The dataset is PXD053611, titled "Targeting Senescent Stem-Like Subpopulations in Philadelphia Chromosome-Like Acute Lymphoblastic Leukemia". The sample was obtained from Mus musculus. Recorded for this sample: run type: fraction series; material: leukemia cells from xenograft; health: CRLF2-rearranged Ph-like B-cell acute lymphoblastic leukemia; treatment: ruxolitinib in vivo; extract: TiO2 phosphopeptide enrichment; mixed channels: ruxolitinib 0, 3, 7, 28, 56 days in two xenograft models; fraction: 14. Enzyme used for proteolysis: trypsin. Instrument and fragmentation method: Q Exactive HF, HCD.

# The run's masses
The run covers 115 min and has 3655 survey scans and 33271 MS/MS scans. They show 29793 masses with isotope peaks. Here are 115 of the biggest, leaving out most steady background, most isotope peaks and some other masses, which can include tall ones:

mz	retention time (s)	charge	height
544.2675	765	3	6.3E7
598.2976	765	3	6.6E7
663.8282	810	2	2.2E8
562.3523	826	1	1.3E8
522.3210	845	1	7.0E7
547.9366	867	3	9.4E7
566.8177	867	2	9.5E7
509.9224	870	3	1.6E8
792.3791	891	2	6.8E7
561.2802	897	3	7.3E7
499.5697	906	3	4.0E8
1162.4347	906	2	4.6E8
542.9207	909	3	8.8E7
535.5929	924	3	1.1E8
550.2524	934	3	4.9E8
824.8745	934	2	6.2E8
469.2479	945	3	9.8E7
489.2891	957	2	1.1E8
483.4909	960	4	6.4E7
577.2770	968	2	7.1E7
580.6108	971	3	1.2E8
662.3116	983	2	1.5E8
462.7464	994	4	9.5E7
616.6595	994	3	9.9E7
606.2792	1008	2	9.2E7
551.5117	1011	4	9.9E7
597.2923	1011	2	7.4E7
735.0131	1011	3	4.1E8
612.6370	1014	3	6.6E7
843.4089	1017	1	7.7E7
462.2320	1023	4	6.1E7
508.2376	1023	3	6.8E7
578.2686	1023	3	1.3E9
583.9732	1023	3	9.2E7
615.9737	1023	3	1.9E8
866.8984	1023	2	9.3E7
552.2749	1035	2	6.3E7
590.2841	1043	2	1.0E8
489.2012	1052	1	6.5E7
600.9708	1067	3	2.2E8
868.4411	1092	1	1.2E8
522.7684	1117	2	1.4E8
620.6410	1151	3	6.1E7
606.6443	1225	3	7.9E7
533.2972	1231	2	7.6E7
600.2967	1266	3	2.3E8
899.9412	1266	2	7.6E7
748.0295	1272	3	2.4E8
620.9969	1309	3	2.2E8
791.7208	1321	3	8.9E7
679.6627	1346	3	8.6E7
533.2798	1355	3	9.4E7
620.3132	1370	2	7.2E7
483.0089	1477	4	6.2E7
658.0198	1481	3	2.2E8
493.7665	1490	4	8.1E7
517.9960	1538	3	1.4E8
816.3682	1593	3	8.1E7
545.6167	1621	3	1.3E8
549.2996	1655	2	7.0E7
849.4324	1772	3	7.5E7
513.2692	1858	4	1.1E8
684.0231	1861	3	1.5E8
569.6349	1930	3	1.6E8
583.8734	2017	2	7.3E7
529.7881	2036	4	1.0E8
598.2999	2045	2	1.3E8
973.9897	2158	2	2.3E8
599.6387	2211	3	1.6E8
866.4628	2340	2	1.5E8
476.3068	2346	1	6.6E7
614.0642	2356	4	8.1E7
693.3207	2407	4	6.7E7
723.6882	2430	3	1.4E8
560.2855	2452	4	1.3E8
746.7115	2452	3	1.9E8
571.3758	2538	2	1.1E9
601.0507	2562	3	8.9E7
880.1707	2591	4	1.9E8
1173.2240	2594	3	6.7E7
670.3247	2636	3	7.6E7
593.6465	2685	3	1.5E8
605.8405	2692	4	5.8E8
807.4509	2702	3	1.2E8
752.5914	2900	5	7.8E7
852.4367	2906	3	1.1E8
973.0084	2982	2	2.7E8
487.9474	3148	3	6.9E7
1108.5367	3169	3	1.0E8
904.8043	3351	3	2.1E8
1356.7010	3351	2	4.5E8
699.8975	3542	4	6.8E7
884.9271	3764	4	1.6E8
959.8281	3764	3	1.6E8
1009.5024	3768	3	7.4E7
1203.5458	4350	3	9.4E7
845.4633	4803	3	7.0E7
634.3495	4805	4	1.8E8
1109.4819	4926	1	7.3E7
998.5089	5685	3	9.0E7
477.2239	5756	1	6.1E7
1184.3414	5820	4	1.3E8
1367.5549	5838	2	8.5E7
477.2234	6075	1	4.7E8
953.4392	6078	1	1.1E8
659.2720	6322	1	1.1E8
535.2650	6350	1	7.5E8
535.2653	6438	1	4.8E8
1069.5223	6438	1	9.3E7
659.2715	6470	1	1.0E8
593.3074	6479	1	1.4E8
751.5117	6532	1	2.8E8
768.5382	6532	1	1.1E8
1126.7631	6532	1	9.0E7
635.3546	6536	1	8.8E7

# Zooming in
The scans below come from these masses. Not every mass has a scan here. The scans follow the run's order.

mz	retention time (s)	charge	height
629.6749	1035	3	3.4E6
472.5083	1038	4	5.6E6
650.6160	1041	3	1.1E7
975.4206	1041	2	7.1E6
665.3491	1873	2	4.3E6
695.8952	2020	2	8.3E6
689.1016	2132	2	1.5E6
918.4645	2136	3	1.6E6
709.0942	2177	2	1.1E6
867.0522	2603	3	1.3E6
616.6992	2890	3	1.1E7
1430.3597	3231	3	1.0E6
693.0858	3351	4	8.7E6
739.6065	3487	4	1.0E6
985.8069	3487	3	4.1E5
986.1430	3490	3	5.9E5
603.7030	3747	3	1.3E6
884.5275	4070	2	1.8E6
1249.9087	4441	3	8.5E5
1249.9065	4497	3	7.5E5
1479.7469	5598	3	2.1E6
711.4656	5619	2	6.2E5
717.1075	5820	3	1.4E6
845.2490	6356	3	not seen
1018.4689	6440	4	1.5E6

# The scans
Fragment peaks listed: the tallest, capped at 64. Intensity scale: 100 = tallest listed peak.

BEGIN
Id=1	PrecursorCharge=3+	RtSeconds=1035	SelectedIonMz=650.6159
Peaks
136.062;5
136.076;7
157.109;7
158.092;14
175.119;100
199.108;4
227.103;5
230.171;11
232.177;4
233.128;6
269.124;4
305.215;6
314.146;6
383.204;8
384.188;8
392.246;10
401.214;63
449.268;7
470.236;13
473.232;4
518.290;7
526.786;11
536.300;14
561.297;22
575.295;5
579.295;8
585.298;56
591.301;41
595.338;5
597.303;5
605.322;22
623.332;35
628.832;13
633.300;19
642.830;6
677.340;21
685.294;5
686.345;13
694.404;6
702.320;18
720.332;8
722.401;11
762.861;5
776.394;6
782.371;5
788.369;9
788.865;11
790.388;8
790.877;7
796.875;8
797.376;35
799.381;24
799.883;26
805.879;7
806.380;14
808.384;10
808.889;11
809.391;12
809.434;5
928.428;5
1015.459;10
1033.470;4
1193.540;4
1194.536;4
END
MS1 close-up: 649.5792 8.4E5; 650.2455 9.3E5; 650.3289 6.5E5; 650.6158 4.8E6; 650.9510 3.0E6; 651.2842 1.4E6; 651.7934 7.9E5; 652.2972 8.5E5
ID: [TMTpro]-SGSSVSSRS[Phospho]YS[Phospho]PER
Match confidence: 0.55
Alternatives: [TMTpro]-SGSSVSS[Phospho]RSYS[Phospho]PER 0.35; [TMTpro]-SGSSVS[Phospho]SRSYS[Phospho]PER 0.05
Assignments for the leading candidate: 136.08 (imm(Y)) | 157.11 (y1-H2O) | 158.09 (y1-NH3) | 175.12 (y1) | 199.11 (int(PE-CO)) | 227.10 (int(PE)) | 305.22 (cleaved tag) | 383.20 (y3-H2O) | 384.19 (y3-NH3) | 392.25 (b1) | 401.21 (y3) | 449.27 (b2) | 470.24 (y4-H3PO4) | 518.29 (b3-H2O) | 526.79 (b8++) | 536.30 (b3) | 561.30 (b9-H3PO4++) | 595.34 (a4) | 605.32 (b4-H2O) | 623.33 (b4) | 633.30 (y5-H3PO4) | 642.83 (b10-H3PO4++) | 694.40 (a5) | 722.40 (b5) | 809.43 (b6)

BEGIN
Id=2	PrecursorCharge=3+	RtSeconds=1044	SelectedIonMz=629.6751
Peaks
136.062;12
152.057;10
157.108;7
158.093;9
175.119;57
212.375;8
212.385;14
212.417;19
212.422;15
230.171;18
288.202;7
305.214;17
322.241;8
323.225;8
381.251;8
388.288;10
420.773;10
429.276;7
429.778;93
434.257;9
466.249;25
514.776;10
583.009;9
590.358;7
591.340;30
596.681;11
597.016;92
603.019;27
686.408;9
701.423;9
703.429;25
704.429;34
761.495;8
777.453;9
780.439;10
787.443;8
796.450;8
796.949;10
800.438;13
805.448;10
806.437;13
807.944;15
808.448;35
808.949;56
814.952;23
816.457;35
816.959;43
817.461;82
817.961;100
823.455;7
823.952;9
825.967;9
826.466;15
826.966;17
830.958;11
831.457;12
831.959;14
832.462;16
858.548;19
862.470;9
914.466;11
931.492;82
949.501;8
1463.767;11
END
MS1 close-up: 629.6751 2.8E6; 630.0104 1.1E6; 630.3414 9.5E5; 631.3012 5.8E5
ID: [TMTpro]-ERSGAGS[Phospho]PPGK[TMTpro]R
Match confidence: 0.99
Alternatives: none close
Assignments: 157.11 (y1-H2O) | 158.09 (y1-NH3) | 175.12 (y1) | 305.21 (cleaved tag) | 381.25 (y4++) | 429.78 (y5++) | 434.26 (b1) | 466.25 (b7-H3PO4++) | 514.78 (b8-H3PO4++) | 590.36 (b2) | 597.02 (prec-H3PO4+++) | 761.50 (y4) | 777.45 (a5) | 787.44 (b5-H2O) | 805.45 (b5) | 858.55 (y5) | 862.47 (b6) | 931.49 (b7-H3PO4)

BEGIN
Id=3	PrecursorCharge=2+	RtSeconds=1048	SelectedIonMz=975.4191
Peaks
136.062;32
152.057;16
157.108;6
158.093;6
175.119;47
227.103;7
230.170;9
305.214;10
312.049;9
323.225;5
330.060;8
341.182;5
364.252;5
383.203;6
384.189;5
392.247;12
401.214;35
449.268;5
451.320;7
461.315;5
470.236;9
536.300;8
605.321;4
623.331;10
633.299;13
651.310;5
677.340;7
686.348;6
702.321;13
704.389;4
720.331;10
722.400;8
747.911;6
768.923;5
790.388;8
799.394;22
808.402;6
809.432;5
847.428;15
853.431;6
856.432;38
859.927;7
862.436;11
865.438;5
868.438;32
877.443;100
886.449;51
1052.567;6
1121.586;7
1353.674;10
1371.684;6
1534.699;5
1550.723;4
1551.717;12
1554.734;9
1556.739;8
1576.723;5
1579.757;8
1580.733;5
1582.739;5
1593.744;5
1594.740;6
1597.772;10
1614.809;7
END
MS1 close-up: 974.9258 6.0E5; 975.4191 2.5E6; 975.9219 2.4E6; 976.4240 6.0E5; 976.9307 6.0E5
ID: [TMTpro]-SGSSVSSRS[Phospho]YS[Phospho]PER
Match confidence: 0.50
Alternatives: [TMTpro]-SGSSVSS[Phospho]RSYS[Phospho]PER 0.40; [TMTpro]-SGSSVS[Phospho]SRSYS[Phospho]PER 0.05
Assignments for the leading candidate: 157.11 (y1-H2O) | 158.09 (y1-NH3) | 175.12 (y1) | 305.21 (cleaved tag) | 364.25 (a1) | 383.20 (y3-H2O) | 384.19 (y3-NH3) | 392.25 (b1) | 401.21 (y3) | 449.27 (b2) | 470.24 (y4-H3PO4) | 536.30 (b3) | 605.32 (b4-H2O) | 623.33 (b4) | 633.30 (y5-H3PO4) | 704.39 (b5-H2O) | 722.40 (b5) | 809.43 (b6) | 1052.57 (b8) | 1121.59 (b9-H3PO4)

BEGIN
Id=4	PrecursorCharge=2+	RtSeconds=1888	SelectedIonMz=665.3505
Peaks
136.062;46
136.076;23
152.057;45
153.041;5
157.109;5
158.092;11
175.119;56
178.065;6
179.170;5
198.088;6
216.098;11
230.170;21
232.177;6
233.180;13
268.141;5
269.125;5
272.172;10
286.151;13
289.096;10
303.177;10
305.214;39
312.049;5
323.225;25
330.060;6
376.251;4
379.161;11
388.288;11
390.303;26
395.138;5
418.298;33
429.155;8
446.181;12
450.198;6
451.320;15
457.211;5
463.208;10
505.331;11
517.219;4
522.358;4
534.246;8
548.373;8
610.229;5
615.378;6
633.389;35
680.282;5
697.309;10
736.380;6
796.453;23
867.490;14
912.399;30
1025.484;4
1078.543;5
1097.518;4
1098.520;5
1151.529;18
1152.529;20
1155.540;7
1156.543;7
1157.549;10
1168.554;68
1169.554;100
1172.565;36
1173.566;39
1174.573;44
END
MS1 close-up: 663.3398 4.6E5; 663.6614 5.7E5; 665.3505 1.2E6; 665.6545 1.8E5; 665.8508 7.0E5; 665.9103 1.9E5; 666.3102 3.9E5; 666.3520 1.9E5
ID: [TMTpro]-ISQYAC[Carbamidomethyl]QR
Match confidence: 0.99
Alternatives: none close
Assignments: 136.08 (imm(Y)) | 157.11 (y1-H2O) | 158.09 (y1-NH3) | 175.12 (y1) | 286.15 (y2-NH3) | 303.18 (y2) | 305.21 (cleaved tag) | 379.16 (int(SQY)) | 390.30 (a1) | 395.14 (int(YAC[Carbamidomethyl])) | 418.30 (b1) | 446.18 (y3-NH3) | 450.20 (int(SQYA)) | 463.21 (y3) | 505.33 (b2) | 517.22 (y4-NH3) | 534.25 (y4) | 615.38 (b3-H2O) | 633.39 (b3) | 680.28 (y5-NH3) | 697.31 (y5) | 796.45 (b4) | 867.49 (b5) | 912.40 (y7)

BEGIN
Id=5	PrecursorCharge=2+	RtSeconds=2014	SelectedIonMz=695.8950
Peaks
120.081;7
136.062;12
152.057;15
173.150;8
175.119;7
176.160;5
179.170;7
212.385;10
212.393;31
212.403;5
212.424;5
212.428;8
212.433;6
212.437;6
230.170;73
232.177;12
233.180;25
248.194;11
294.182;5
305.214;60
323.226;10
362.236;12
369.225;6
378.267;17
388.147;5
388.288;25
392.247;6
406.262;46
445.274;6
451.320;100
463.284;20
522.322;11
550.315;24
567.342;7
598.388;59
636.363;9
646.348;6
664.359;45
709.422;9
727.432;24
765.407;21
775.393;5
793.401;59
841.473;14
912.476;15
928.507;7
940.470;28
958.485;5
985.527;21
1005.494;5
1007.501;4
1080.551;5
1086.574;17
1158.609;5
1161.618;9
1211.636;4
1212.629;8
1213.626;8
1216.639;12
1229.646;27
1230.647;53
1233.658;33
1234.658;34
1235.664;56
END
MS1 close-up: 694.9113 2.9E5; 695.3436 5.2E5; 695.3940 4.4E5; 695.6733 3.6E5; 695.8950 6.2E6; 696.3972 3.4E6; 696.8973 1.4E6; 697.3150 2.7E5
ID: [TMTpro]-TGSNEFK[TMTpro]
Match confidence: 0.99
Alternatives: none close
Assignments: 120.08 (imm(F)) | 305.21 (cleaved tag) | 378.27 (a1) | 388.15 (int(GSNE)) | 406.26 (b1) | 445.27 (b2-H2O) | 451.32 (y1) | 463.28 (b2) | 522.32 (a3) | 550.32 (b3) | 598.39 (y2) | 636.36 (a4) | 646.35 (b4-H2O) | 664.36 (b4) | 709.42 (y3-H2O) | 727.43 (y3) | 765.41 (a5) | 775.39 (b5-H2O) | 793.40 (b5) | 841.47 (y4) | 912.48 (a6) | 928.51 (y5) | 940.47 (b6) | 985.53 (y6)

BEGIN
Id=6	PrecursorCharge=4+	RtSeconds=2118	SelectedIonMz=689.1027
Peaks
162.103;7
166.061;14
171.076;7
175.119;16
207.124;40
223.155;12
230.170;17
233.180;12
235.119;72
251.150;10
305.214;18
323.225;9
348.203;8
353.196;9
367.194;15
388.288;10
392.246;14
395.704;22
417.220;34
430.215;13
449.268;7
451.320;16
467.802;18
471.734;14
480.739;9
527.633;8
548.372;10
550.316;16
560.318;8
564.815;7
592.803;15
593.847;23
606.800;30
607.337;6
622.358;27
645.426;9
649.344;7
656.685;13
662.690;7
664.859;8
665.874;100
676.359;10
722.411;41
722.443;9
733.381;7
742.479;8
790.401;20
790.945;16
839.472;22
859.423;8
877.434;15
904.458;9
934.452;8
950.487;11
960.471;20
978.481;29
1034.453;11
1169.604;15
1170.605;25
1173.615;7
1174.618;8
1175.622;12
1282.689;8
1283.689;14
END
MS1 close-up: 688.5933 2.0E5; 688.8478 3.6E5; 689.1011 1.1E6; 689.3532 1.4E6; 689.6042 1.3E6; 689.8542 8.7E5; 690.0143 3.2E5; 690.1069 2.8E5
ID: [TMTpro]-SGTGS[Phospho]GGSTPHISGPGPGRPSSK[TMTpro]
Match confidence: 0.95
Alternatives: none close
Assignments: 305.21 (cleaved tag) | 348.20 (int(PHI)) | 392.25 (b1) | 449.27 (b2) | 451.32 (y1) | 527.63 (y13+++) | 550.32 (b3) | 593.85 (y9++) | 606.80 (b11-H3PO4++) | 607.34 (b4) | 622.36 (y10++) | 665.87 (y11++) | 676.36 (b5-H3PO4) | 722.41 (y12++) | 722.44 (y4) | 733.38 (b6-H3PO4) | 790.40 (b7-H3PO4) | 790.95 (y13++) | 839.47 (y14++) | 877.43 (b8-H3PO4) | 978.48 (b9-H3PO4)

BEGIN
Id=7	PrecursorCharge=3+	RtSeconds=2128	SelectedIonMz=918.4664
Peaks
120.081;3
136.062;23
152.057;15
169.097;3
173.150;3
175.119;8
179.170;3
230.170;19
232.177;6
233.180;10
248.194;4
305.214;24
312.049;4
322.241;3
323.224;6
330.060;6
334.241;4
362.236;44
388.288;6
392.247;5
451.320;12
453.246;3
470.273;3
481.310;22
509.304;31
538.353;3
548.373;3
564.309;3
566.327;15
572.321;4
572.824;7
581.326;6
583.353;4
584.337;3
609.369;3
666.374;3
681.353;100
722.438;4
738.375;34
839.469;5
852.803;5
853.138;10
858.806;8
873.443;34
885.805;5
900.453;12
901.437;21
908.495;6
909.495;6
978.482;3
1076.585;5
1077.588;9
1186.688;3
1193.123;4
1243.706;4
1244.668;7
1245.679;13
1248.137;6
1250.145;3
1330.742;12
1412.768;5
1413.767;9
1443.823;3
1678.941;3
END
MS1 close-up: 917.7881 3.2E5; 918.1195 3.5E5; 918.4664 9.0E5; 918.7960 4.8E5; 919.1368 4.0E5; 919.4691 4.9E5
ID: [TMTpro]-SGTGSGGST[Phospho]PHISGPGPGRPSSK[TMTpro]
Match confidence: 0.30
Alternatives: [TMTpro]-SGTGS[Phospho]GGSTPHISGPGPGRPSSK[TMTpro] 0.25; [TMTpro]-SGT[Phospho]GSGGSTPHISGPGPGRPSSK[TMTpro] 0.15; [TMTpro]-SGTGSGGS[Phospho]TPHISGPGPGRPSSK[TMTpro] 0.10
Assignments for the leading candidate: 305.21 (cleaved tag) | 392.25 (b1) | 451.32 (y1) | 538.35 (y2) | 722.44 (y4) | 839.47 (y14++) | 885.81 (prec-H3PO4+++) | 978.48 (b9-H3PO4) | 1186.69 (y9) | 1243.71 (y10) | 1330.74 (y11) | 1443.82 (y12)

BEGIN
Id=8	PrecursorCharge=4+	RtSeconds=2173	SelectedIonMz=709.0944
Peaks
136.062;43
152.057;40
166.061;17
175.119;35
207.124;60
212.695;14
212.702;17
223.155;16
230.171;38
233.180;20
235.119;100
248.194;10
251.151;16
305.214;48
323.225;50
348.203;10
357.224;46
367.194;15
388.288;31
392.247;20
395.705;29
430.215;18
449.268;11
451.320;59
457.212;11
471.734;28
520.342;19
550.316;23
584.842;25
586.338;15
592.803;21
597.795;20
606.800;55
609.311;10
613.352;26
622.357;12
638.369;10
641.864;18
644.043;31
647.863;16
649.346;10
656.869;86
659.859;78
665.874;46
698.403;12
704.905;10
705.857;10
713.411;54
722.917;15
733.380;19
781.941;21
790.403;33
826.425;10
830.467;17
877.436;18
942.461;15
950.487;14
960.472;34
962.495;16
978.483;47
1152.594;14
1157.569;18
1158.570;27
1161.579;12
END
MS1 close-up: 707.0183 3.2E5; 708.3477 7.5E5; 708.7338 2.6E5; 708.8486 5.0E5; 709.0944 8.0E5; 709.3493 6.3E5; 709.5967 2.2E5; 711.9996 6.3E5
Compared with scan 6, this peptide measures about 79.97 Da heavier. Shared peaks include scan 6's b1, b2, b3 and y1. Shifted by that mass, divided by the ion's charge: scan 6's y11++ to 705.86.
ID: [TMTpro]-SGTGS[Phospho]GGSTPHISGPGPGRPSS[Phospho]K[TMTpro]
Match confidence: 0.90
Alternatives: none close
Assignments: 305.21 (cleaved tag) | 348.20 (int(PHI)) | 392.25 (b1) | 449.27 (b2) | 451.32 (y1) | 520.34 (y2-H3PO4) | 550.32 (b3) | 584.84 (y9-H3PO4++) | 606.80 (b11-H3PO4++) | 613.35 (y10-H3PO4++) | 656.87 (y11-H3PO4++) | 705.86 (y11++) | 713.41 (y12-H3PO4++) | 733.38 (b6-H3PO4) | 781.94 (y13-H3PO4++) | 790.40 (b7-H3PO4) | 830.47 (y14-H3PO4++) | 877.44 (b8-H3PO4) | 978.48 (b9-H3PO4)

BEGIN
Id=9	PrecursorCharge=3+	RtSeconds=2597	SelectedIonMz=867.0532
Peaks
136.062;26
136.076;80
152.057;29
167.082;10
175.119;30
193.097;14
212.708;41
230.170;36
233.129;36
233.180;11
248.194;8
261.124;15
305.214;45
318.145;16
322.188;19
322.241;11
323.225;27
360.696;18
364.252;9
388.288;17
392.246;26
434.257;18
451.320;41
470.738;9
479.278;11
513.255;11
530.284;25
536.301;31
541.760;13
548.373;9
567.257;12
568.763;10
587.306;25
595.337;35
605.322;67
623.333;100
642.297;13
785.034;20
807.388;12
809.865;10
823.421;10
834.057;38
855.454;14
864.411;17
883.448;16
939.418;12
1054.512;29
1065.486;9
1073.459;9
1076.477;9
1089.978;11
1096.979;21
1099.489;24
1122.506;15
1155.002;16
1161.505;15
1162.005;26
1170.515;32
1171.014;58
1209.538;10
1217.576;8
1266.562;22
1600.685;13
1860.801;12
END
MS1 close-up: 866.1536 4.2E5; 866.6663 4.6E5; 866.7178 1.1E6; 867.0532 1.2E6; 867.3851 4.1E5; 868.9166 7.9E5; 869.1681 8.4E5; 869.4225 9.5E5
ID: [TMTpro]-SSGSPYGGGYGSGGGSGGYGS[Phospho]RRF picked at isotope +1
Match confidence: 0.45
Alternatives: [TMTpro]-SSGSPYGGGYGSGGGS[Phospho]GGYGSRRF picked at isotope +1 0.40
Assignments for the leading candidate: 136.08 (imm(Y)) | 305.21 (cleaved tag) | 318.15 (int(PYG)) | 322.19 (y2) | 364.25 (a1) | 392.25 (b1) | 479.28 (b2) | 513.26 (y10-H3PO4++) | 536.30 (b3) | 541.76 (y11-H3PO4++) | 595.34 (a4) | 605.32 (b4-H2O) | 623.33 (b4) | 642.30 (y14-H3PO4++) | 834.06 (prec-H3PO4+++) | 855.45 (a6) | 883.45 (b6) | 939.42 (y20-H3PO4++) | 1054.51 (b9) | 1217.58 (b10)

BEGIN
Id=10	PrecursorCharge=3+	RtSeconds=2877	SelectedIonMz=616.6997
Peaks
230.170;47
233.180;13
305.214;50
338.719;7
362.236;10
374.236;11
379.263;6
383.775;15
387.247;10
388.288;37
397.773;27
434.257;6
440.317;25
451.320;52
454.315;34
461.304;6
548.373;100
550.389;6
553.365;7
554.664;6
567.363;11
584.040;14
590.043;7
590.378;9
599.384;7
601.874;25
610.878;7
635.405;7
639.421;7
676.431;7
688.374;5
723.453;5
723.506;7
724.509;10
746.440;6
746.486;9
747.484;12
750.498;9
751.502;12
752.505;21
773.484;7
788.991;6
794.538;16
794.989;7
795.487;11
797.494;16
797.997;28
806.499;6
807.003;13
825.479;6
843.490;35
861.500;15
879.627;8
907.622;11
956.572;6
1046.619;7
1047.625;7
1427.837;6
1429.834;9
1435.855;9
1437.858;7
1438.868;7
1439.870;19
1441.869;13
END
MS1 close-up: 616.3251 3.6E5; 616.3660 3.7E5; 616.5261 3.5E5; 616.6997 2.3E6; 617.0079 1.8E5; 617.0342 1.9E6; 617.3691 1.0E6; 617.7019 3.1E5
ID: [TMTpro]-GK[TMTpro]LPES[Phospho]PK[TMTpro]
Match confidence: 0.99
Alternatives: none close
Assignments: 305.21 (cleaved tag) | 362.24 (b1) | 397.77 (b2++) | 451.32 (y1) | 454.32 (b3++) | 548.37 (y2) | 567.36 (b5++) | 584.04 (prec-H3PO4+++) | 601.87 (b6-H3PO4++) | 746.44 (y4-H3PO4) | 794.54 (b2) | 843.49 (y5-H3PO4) | 879.63 (a3) | 907.62 (b3) | 956.57 (y6-H3PO4)

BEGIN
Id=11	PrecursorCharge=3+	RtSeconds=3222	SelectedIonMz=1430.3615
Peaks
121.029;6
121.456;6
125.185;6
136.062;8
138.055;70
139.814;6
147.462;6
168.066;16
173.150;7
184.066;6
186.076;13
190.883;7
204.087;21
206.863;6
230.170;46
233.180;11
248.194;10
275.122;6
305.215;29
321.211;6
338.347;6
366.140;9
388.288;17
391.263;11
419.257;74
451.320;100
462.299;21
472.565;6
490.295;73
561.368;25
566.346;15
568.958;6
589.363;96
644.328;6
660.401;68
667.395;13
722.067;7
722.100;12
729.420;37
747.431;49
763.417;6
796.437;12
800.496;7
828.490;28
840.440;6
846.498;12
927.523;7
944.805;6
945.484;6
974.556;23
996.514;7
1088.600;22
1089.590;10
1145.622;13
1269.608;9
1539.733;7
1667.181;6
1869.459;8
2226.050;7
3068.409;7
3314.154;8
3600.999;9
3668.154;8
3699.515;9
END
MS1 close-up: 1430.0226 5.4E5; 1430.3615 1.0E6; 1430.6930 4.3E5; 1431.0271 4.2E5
ID: [TMTpro]-NAVASVQNGPGGGTS[Phospho]SSSIGNASK[TMTpro]SDESGAEETDK[TMTpro] picked at isotope +1
Match confidence: 0.15
Alternatives: [TMTpro]-NAVASVQNGPGGGTSS[Phospho]SSIGNASK[TMTpro]SDESGAEETDK[TMTpro] picked at isotope +1 0.15; [TMTpro]-NAVASVQNGPGGGTSSSSIGNASK[TMTpro]S[Phospho]DESGAEETDK[TMTpro] picked at isotope +1 0.15; [TMTpro]-NAVASVQNGPGGGTSSS[Phospho]SIGNASK[TMTpro]SDESGAEETDK[TMTpro] picked at isotope +1 0.10
Assignments for the leading candidate: 305.22 (cleaved tag) | 391.26 (a1) | 419.26 (b1) | 451.32 (y1) | 462.30 (a2) | 490.30 (b2) | 561.37 (a3) | 566.35 (y2) | 589.36 (b3) | 660.40 (b4) | 667.40 (y3) | 729.42 (b5-H2O) | 747.43 (b5) | 796.44 (y4) | 828.49 (b6-H2O) | 846.50 (b6) | 974.56 (b7) | 996.51 (y6) | 1088.60 (b8) | 1145.62 (b9) | 1269.61 (y9)

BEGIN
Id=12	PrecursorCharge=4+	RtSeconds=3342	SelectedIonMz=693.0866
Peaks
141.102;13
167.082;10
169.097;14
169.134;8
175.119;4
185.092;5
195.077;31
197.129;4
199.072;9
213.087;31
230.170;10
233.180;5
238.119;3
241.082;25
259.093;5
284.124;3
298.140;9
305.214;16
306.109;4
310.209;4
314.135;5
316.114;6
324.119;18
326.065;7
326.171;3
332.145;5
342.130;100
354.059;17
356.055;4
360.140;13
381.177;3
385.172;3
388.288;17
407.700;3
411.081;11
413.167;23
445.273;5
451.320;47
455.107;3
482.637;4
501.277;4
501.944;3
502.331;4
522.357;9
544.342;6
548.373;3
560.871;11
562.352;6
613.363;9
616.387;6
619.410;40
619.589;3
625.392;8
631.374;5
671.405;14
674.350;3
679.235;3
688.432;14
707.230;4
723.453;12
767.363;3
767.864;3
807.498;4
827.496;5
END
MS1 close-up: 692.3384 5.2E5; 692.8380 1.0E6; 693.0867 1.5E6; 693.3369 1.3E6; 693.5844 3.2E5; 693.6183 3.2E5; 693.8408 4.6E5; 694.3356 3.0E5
ID: not identified

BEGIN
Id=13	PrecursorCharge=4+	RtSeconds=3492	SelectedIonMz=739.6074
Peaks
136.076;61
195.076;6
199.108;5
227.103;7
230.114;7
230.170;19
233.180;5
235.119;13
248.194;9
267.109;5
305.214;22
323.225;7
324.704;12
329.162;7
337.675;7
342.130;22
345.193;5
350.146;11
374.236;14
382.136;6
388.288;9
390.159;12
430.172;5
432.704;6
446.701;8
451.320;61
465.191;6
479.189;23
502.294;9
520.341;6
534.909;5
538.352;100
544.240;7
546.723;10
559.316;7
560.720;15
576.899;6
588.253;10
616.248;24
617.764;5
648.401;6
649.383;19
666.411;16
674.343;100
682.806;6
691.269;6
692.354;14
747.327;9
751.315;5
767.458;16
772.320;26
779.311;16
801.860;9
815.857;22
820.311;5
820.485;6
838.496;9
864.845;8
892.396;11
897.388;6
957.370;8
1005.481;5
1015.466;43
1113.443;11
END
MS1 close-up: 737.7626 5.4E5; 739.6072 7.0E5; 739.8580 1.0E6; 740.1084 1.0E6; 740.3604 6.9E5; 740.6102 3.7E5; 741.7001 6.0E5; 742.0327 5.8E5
ID: [TMTpro]-S[Phospho]QGDPEDPHDEHYLLATQSK[TMTpro]
Match confidence: 0.99
Alternatives: none close
Assignments: 136.08 (imm(Y)) | 199.11 (int(PE-CO)) | 227.10 (int(PE)) | 230.11 (int(TQ)) | 235.12 (int(PH)) | 267.11 (int(EH)) | 305.21 (cleaved tag) | 324.70 (y3-H2O++) | 342.13 (int(DPE)) | 350.15 (int(DPH)) | 382.14 (int(HDE)) | 430.17 (int(EHY)) | 451.32 (y1) | 479.19 (int(EDPH)) | 502.29 (b2-H3PO4) | 520.34 (y2-H2O) | 538.35 (y2) | 559.32 (b3-H3PO4) | 576.90 (b12+++) | 616.25 (int(PHDEH)) | 648.40 (y3-H2O) | 649.38 (y3-NH3) | 666.41 (y3) | 674.34 (b4-H3PO4) | 682.81 (b10-H3PO4++) | 691.27 (int(PEDPHD)) | 747.33 (b11-H3PO4++) | 767.46 (y4) | 772.32 (b4) | 779.31 (int(PHDEHY)) | 815.86 (b12-H3PO4++) | 820.49 (y5-H2O) | 838.50 (y5) | 864.85 (b12++) | 897.39 (b13-H3PO4++) | 1015.47 (b7-H3PO4) | 1113.44 (b7)

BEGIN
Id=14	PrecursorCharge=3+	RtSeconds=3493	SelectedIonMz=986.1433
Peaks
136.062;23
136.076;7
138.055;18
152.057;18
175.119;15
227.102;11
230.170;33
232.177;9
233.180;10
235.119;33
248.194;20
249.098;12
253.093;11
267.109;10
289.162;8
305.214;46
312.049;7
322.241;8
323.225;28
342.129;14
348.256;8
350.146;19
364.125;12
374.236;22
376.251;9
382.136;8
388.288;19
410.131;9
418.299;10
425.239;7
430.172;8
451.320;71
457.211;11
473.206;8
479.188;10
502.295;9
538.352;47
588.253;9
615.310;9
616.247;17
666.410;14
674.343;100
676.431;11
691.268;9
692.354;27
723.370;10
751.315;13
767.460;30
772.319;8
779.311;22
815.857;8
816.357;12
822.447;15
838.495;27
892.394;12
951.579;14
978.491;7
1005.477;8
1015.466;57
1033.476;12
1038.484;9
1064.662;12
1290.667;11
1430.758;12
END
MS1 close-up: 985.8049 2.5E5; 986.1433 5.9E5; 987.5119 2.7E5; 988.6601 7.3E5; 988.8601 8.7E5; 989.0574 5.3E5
ID: [TMTpro]-S[Phospho]QGDPEDPHDEHYLLATQSK[TMTpro] picked at isotope +1
Match confidence: 0.99
Alternatives: none close
Assignments: 136.08 (imm(Y)) | 305.21 (cleaved tag) | 342.13 (int(DPE)) | 350.15 (int(DPH)) | 364.13 (int(HDE-H2O)) | 382.14 (int(HDE)) | 430.17 (int(EHY)) | 451.32 (y1) | 479.19 (int(EDPH)) | 502.30 (b2-H3PO4) | 538.35 (y2) | 616.25 (int(PHDEH)) | 666.41 (y3) | 674.34 (b4-H3PO4) | 691.27 (int(PEDPHD)) | 767.46 (y4) | 772.32 (b4) | 779.31 (int(PHDEHY)) | 815.86 (b12-H3PO4++) | 816.36 (b12-H3PO4++ isotope) | 838.50 (y5) | 951.58 (y6) | 1015.47 (b7-H3PO4) | 1064.66 (y7)

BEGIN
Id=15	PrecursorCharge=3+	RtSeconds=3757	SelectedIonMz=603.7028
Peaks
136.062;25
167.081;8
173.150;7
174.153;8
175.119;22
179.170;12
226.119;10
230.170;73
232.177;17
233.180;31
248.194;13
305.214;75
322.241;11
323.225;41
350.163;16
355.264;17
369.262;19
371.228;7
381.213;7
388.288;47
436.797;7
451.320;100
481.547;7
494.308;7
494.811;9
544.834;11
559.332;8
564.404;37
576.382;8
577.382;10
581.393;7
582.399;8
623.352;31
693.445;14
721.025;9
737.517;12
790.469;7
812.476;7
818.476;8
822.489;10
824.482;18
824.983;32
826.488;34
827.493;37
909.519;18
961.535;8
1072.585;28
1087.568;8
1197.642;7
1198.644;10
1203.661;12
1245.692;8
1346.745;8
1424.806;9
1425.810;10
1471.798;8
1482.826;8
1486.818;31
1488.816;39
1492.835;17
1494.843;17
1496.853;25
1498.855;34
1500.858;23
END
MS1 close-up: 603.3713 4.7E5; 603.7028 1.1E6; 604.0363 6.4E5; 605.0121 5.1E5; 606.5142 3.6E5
ID: [TMTpro]-K[TMTpro]YSEELK[TMTpro]
Match confidence: 0.99
Alternatives: none close
Assignments: 305.21 (cleaved tag) | 369.26 (b1++) | 451.32 (y1) | 494.31 (b3++) | 494.81 (b3++ isotope) | 564.40 (y2) | 623.35 (b5++) | 693.45 (y3) | 737.52 (b1) | 822.49 (y4) | 909.52 (y5) | 1072.59 (y6) | 1245.69 (b5)

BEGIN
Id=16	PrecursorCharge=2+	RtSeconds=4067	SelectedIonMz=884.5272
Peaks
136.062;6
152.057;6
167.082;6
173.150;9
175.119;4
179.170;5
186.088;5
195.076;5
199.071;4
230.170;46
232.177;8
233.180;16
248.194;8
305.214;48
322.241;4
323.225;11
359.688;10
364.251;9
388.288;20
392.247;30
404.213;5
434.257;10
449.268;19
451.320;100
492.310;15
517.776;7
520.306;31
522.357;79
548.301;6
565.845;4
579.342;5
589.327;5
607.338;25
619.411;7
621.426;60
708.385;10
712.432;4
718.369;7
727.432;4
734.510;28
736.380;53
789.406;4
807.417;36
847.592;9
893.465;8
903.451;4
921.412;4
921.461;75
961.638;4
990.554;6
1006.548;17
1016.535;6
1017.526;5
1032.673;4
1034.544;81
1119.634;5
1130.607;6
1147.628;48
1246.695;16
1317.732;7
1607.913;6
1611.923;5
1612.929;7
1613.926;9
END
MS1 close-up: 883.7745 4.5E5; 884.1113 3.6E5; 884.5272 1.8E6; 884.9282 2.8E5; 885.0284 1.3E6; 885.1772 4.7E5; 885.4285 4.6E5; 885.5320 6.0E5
ID: [TMTpro]-SGASEANLIVAK[TMTpro]
Match confidence: 0.99
Alternatives: none close
Assignments: 186.09 (int(AN)) | 305.21 (cleaved tag) | 364.25 (a1) | 392.25 (b1) | 449.27 (b2) | 451.32 (y1) | 492.31 (a3) | 520.31 (b3) | 522.36 (y2) | 579.34 (a4) | 589.33 (b4-H2O) | 607.34 (b4) | 621.43 (y3) | 708.39 (a5) | 718.37 (b5-H2O) | 734.51 (y4) | 736.38 (b5) | 789.41 (b6-H2O) | 807.42 (b6) | 847.59 (y5) | 893.47 (a7) | 903.45 (b7-H2O) | 921.46 (b7) | 961.64 (y6) | 1006.55 (a8) | 1016.54 (b8-H2O) | 1017.53 (b8-NH3) | 1032.67 (y7) | 1034.54 (b8) | 1119.63 (a9) | 1130.61 (b9-NH3) | 1147.63 (b9) | 1246.70 (b10) | 1317.73 (b11)

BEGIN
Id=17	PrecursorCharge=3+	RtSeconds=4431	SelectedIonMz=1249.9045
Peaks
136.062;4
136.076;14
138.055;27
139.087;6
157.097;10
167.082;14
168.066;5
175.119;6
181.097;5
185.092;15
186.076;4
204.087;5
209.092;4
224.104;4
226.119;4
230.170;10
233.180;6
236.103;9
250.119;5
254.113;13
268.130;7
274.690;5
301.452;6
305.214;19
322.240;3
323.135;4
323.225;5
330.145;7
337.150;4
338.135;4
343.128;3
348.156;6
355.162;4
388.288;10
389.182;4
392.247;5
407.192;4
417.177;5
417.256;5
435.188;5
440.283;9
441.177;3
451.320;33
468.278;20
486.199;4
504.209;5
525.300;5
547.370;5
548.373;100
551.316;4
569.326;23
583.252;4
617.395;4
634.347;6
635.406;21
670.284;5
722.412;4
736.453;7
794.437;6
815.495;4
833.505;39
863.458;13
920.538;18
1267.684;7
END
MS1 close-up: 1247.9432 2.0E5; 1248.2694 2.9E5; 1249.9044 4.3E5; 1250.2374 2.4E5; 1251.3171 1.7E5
ID: [TMTpro]-YTPQS[Phospho]PTYTPSSPSYS[Phospho]PSSPSYSPTSPK[TMTpro] picked at isotope +1
Match confidence: 0.20
Alternatives: [TMTpro]-YTPQS[Phospho]PTYTPSS[Phospho]PSYSPSSPSYSPTSPK[TMTpro] picked at isotope +1 0.15; [TMTpro]-YTPQS[Phospho]PTYTPSSPSYSPSS[Phospho]PSYSPTSPK[TMTpro] picked at isotope +1 0.15; [TMTpro]-YTPQS[Phospho]PTYT[Phospho]PSSPSYSPSSPSYSPTSPK[TMTpro] picked at isotope +1 0.15
Assignments for the leading candidate: 136.08 (imm(Y)) | 157.10 (int(PS-CO)) | 167.08 (int(PS-H2O)) | 185.09 (int(PS)) | 226.12 (int(PQ)) | 274.69 (y2++) | 305.21 (cleaved tag) | 330.15 (int(PSY-H2O)) | 338.14 (int(SYS)) | 348.16 (int(PSY)) | 417.26 (y5++) | 435.19 (int(SPSY)) | 440.28 (a1) | 451.32 (y1) | 468.28 (b1) | 548.37 (y2) | 551.32 (b2-H2O) | 569.33 (b2) | 617.40 (y3-H2O) | 634.35 (y9++) | 635.41 (y3) | 736.45 (y4) | 794.44 (b4) | 815.50 (y5-H2O) | 833.51 (y5) | 863.46 (b5-H3PO4) | 920.54 (y6) | 1267.68 (y9)

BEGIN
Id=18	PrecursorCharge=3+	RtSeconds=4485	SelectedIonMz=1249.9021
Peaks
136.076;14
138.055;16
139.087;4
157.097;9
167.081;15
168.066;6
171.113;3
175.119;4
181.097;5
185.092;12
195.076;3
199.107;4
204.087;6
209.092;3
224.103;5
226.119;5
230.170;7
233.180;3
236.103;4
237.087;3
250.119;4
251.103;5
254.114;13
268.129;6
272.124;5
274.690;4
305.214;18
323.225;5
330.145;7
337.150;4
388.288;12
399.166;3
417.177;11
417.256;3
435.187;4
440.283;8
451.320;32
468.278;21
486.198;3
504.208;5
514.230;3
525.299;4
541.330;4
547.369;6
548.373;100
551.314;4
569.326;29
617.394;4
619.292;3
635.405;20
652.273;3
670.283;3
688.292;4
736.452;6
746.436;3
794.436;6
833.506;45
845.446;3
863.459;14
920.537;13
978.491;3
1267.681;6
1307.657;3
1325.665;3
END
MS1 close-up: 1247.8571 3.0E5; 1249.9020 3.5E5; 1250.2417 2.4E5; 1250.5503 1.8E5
ID: [TMTpro]-YTPQSPT[Phospho]YTPSSPSYS[Phospho]PSSPSYSPTSPK[TMTpro] picked at isotope +1
Match confidence: 0.15
Alternatives: [TMTpro]-YTPQS[Phospho]PTY[Phospho]TPSSPSYSPSSPSYSPTSPK[TMTpro] picked at isotope +1 0.15; [TMTpro]-YTPQSPT[Phospho]YTPSSPSYSPSS[Phospho]PSYSPTSPK[TMTpro] picked at isotope +1 0.15; [TMTpro]-YTPQSPT[Phospho]YTPSS[Phospho]PSYSPSSPSYSPTSPK[TMTpro] picked at isotope +1 0.10
Assignments for the leading candidate: 136.08 (imm(Y)) | 157.10 (int(SP-CO)) | 167.08 (int(SP-H2O)) | 171.11 (int(TP-CO)) | 181.10 (int(TP-H2O)) | 185.09 (int(SP)) | 199.11 (int(TP)) | 226.12 (int(PQ)) | 251.10 (int(SY)) | 254.11 (int(PSS-H2O)) | 272.12 (int(PSS)) | 274.69 (y2++) | 305.21 (cleaved tag) | 417.26 (y5++) | 435.19 (int(SPSY)) | 440.28 (a1) | 451.32 (y1) | 468.28 (b1) | 541.33 (a2) | 548.37 (y2) | 551.31 (b2-H2O) | 569.33 (b2) | 617.39 (y3-H2O) | 635.41 (y3) | 736.45 (y4) | 794.44 (b4) | 833.51 (y5) | 863.46 (b5-H2O) | 920.54 (y6) | 1267.68 (y9) | 1325.67 (b9-H3PO4)

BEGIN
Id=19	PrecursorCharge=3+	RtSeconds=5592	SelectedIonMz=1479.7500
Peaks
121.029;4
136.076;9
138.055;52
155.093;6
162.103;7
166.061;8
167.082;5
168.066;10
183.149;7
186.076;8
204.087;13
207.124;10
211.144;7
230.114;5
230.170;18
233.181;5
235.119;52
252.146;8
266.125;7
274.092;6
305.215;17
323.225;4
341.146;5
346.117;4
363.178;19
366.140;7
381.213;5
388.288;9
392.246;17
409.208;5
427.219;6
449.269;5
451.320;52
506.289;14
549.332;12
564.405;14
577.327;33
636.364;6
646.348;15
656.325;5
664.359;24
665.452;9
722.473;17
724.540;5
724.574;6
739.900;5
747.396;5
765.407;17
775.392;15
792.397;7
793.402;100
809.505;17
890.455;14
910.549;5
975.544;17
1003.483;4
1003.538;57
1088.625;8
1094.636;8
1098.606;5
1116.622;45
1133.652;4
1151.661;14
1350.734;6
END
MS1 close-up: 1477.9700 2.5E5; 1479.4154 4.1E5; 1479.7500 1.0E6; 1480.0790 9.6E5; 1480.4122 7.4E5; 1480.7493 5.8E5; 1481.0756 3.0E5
ID: [TMTpro]-SGGASEPLLPHQPSLETQLYC[Carbamidomethyl]GQAEGGSEGPSTSGTLK[TMTpro] picked at isotope +1
Match confidence: 0.98
Alternatives: none close
Assignments: 136.08 (imm(Y)) | 183.15 (int(PL-CO)) | 207.12 (int(PH-CO)) | 211.14 (int(PL)) | 230.11 (int(TQ)) | 235.12 (int(PH)) | 266.13 (int(HQ)) | 305.22 (cleaved tag) | 346.12 (int(C[Carbamidomethyl]GQ)) | 363.18 (int(PHQ)) | 392.25 (b1) | 427.22 (int(SEPL)) | 449.27 (b2) | 451.32 (y1) | 506.29 (b3) | 549.33 (a4) | 564.41 (y2) | 577.33 (b4) | 636.36 (a5) | 646.35 (b5-H2O) | 656.33 (int(PSLETQ)) | 664.36 (b5) | 665.45 (y3) | 722.47 (y4) | 739.90 (b12++) | 765.41 (a6) | 775.39 (b6-H2O) | 793.40 (b6) | 809.51 (y5) | 890.46 (b7) | 910.55 (y6) | 975.54 (a8) | 1003.54 (b8) | 1088.63 (a9) | 1094.64 (y8) | 1098.61 (b9-H2O) | 1116.62 (b9) | 1133.65 (y9-H2O) | 1151.66 (y9) | 1350.73 (b11)

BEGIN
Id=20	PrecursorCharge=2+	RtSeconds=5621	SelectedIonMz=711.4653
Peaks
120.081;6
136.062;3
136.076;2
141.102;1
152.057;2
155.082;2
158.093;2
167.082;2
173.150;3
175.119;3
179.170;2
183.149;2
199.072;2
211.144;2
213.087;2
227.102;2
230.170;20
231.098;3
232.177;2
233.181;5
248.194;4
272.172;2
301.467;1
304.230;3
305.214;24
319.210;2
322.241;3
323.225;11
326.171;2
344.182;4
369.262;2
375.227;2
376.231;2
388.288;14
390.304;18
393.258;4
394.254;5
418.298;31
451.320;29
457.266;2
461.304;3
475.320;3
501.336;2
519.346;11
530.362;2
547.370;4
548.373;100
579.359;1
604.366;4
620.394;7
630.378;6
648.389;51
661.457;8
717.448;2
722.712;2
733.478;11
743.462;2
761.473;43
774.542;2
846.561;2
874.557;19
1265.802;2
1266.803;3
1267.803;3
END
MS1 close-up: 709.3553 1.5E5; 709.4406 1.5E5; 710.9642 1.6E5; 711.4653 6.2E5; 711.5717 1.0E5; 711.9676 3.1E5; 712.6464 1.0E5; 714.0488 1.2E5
ID: [TMTpro]-LTEIIPK[TMTpro]
Match confidence: 0.99
Alternatives: none close
Assignments: 183.15 (int(IP-CO)) | 211.14 (int(IP)) | 213.09 (int(TE-H2O)) | 231.10 (int(TE)) | 305.21 (cleaved tag) | 326.17 (int(TEI-H2O)) | 344.18 (int(TEI)) | 390.30 (a1) | 418.30 (b1) | 451.32 (y1) | 457.27 (int(TEII)) | 501.34 (b2-H2O) | 519.35 (b2) | 530.36 (y2-H2O) | 548.37 (y2) | 620.39 (a3) | 630.38 (b3-H2O) | 648.39 (b3) | 661.46 (y3) | 733.48 (a4) | 743.46 (b4-H2O) | 761.47 (b4) | 774.54 (y4) | 846.56 (a5) | 874.56 (b5)

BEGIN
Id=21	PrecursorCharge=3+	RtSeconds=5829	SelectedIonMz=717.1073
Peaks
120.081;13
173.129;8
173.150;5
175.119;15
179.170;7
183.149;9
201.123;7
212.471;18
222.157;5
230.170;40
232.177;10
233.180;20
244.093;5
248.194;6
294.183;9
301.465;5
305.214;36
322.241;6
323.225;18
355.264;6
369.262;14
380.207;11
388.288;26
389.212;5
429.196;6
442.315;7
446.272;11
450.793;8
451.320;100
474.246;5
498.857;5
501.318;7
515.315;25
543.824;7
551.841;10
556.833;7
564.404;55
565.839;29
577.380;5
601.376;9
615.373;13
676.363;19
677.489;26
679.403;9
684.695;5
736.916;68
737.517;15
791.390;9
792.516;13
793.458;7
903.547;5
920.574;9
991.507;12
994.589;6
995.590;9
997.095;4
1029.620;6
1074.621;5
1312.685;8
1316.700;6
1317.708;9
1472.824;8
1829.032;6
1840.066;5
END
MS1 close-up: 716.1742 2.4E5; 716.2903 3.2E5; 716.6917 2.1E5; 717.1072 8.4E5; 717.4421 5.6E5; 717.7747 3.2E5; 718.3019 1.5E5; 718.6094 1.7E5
ID: [TMTpro]-K[TMTpro]YETVQDILK[TMTpro]
Match confidence: 0.99
Alternatives: none close
Assignments: 173.13 (int(TV-CO)) | 201.12 (int(TV)) | 244.09 (int(QD)) | 305.21 (cleaved tag) | 369.26 (b1++) | 450.79 (b2++) | 451.32 (y1) | 501.32 (y6-H2O++) | 515.32 (b3++) | 551.84 (y7-H2O++) | 556.83 (b4-H2O++) | 564.40 (y2) | 565.84 (b4++) | 615.37 (b5++) | 677.49 (y3) | 679.40 (b6++) | 736.92 (b7++) | 737.52 (b1) | 792.52 (y4) | 793.46 (b8++) | 903.55 (y5-NH3) | 920.57 (y5) | 1029.62 (b3) | 1472.82 (b7)

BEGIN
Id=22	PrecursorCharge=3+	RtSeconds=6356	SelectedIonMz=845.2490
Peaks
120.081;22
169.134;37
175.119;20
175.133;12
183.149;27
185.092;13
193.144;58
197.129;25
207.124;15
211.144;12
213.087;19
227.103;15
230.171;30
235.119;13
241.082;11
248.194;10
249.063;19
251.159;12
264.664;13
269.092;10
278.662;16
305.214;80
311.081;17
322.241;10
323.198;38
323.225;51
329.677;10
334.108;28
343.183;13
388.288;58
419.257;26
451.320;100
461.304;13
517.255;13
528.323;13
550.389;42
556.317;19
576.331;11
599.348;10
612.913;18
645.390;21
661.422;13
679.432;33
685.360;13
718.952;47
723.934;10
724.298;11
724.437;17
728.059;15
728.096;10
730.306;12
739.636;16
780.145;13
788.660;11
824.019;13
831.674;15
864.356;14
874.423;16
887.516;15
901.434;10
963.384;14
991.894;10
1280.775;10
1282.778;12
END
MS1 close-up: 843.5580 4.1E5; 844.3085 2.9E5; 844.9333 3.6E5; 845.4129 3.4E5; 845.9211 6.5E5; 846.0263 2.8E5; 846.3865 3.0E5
ID: unidentified

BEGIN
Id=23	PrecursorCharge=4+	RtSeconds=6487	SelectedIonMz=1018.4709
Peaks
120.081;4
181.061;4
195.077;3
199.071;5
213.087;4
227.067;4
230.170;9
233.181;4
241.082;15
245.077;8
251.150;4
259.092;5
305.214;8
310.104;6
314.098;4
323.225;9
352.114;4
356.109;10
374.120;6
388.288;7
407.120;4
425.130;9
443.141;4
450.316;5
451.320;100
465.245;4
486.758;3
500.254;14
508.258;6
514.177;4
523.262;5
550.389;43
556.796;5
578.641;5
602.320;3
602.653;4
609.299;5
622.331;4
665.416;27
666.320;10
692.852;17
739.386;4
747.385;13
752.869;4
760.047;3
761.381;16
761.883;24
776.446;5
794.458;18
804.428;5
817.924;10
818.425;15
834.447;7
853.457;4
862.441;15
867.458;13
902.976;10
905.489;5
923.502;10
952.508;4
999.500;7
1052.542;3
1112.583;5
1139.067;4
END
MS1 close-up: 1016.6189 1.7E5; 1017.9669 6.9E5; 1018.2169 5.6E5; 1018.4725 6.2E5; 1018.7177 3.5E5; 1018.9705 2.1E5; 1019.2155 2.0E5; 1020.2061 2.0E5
ID: no reliable match

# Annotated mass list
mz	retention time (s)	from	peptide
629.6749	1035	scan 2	[TMTpro]-ERSGAGS[Phospho]PPGK[TMTpro]R
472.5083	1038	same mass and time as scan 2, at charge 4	[TMTpro]-ERSGAGS[Phospho]PPGK[TMTpro]R
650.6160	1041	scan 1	[TMTpro]-SGSSVSSRS[Phospho]YS[Phospho]PER (site uncertain)
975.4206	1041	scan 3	[TMTpro]-SGSSVSSRS[Phospho]YS[Phospho]PER (site uncertain)
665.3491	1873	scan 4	[TMTpro]-ISQYAC[Carbamidomethyl]QR
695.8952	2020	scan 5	[TMTpro]-TGSNEFK[TMTpro]
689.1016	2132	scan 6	[TMTpro]-SGTGS[Phospho]GGSTPHISGPGPGRPSSK[TMTpro]
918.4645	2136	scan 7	[TMTpro]-SGTGSGGST[Phospho]PHISGPGPGRPSSK[TMTpro] (site uncertain)
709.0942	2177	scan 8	[TMTpro]-SGTGS[Phospho]GGSTPHISGPGPGRPSS[Phospho]K[TMTpro]
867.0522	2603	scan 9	[TMTpro]-SSGSPYGGGYGSGGGSGGYGS[Phospho]RRF picked at isotope +1 (site uncertain)
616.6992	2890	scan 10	[TMTpro]-GK[TMTpro]LPES[Phospho]PK[TMTpro]
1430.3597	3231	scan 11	[TMTpro]-NAVASVQNGPGGGTS[Phospho]SSSIGNASK[TMTpro]SDESGAEETDK[TMTpro] picked at isotope +1 (only a guess)
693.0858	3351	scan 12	unknown
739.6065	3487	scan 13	[TMTpro]-S[Phospho]QGDPEDPHDEHYLLATQSK[TMTpro]
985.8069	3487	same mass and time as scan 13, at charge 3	[TMTpro]-S[Phospho]QGDPEDPHDEHYLLATQSK[TMTpro]
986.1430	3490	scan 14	[TMTpro]-S[Phospho]QGDPEDPHDEHYLLATQSK[TMTpro] picked at isotope +1
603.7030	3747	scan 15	[TMTpro]-K[TMTpro]YSEELK[TMTpro]
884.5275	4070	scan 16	[TMTpro]-SGASEANLIVAK[TMTpro]
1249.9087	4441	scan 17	[TMTpro]-YTPQS[Phospho]PTYTPSSPSYS[Phospho]PSSPSYSPTSPK[TMTpro] picked at isotope +1 (only a guess)
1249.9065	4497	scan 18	[TMTpro]-YTPQSPT[Phospho]YTPSSPSYS[Phospho]PSSPSYSPTSPK[TMTpro] picked at isotope +1 (only a guess)
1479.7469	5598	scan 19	[TMTpro]-SGGASEPLLPHQPSLETQLYC[Carbamidomethyl]GQAEGGSEGPSTSGTLK[TMTpro] picked at isotope +1
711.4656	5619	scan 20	[TMTpro]-LTEIIPK[TMTpro]
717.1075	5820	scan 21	[TMTpro]-K[TMTpro]YETVQDILK[TMTpro]
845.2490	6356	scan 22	unknown
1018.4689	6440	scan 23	unknown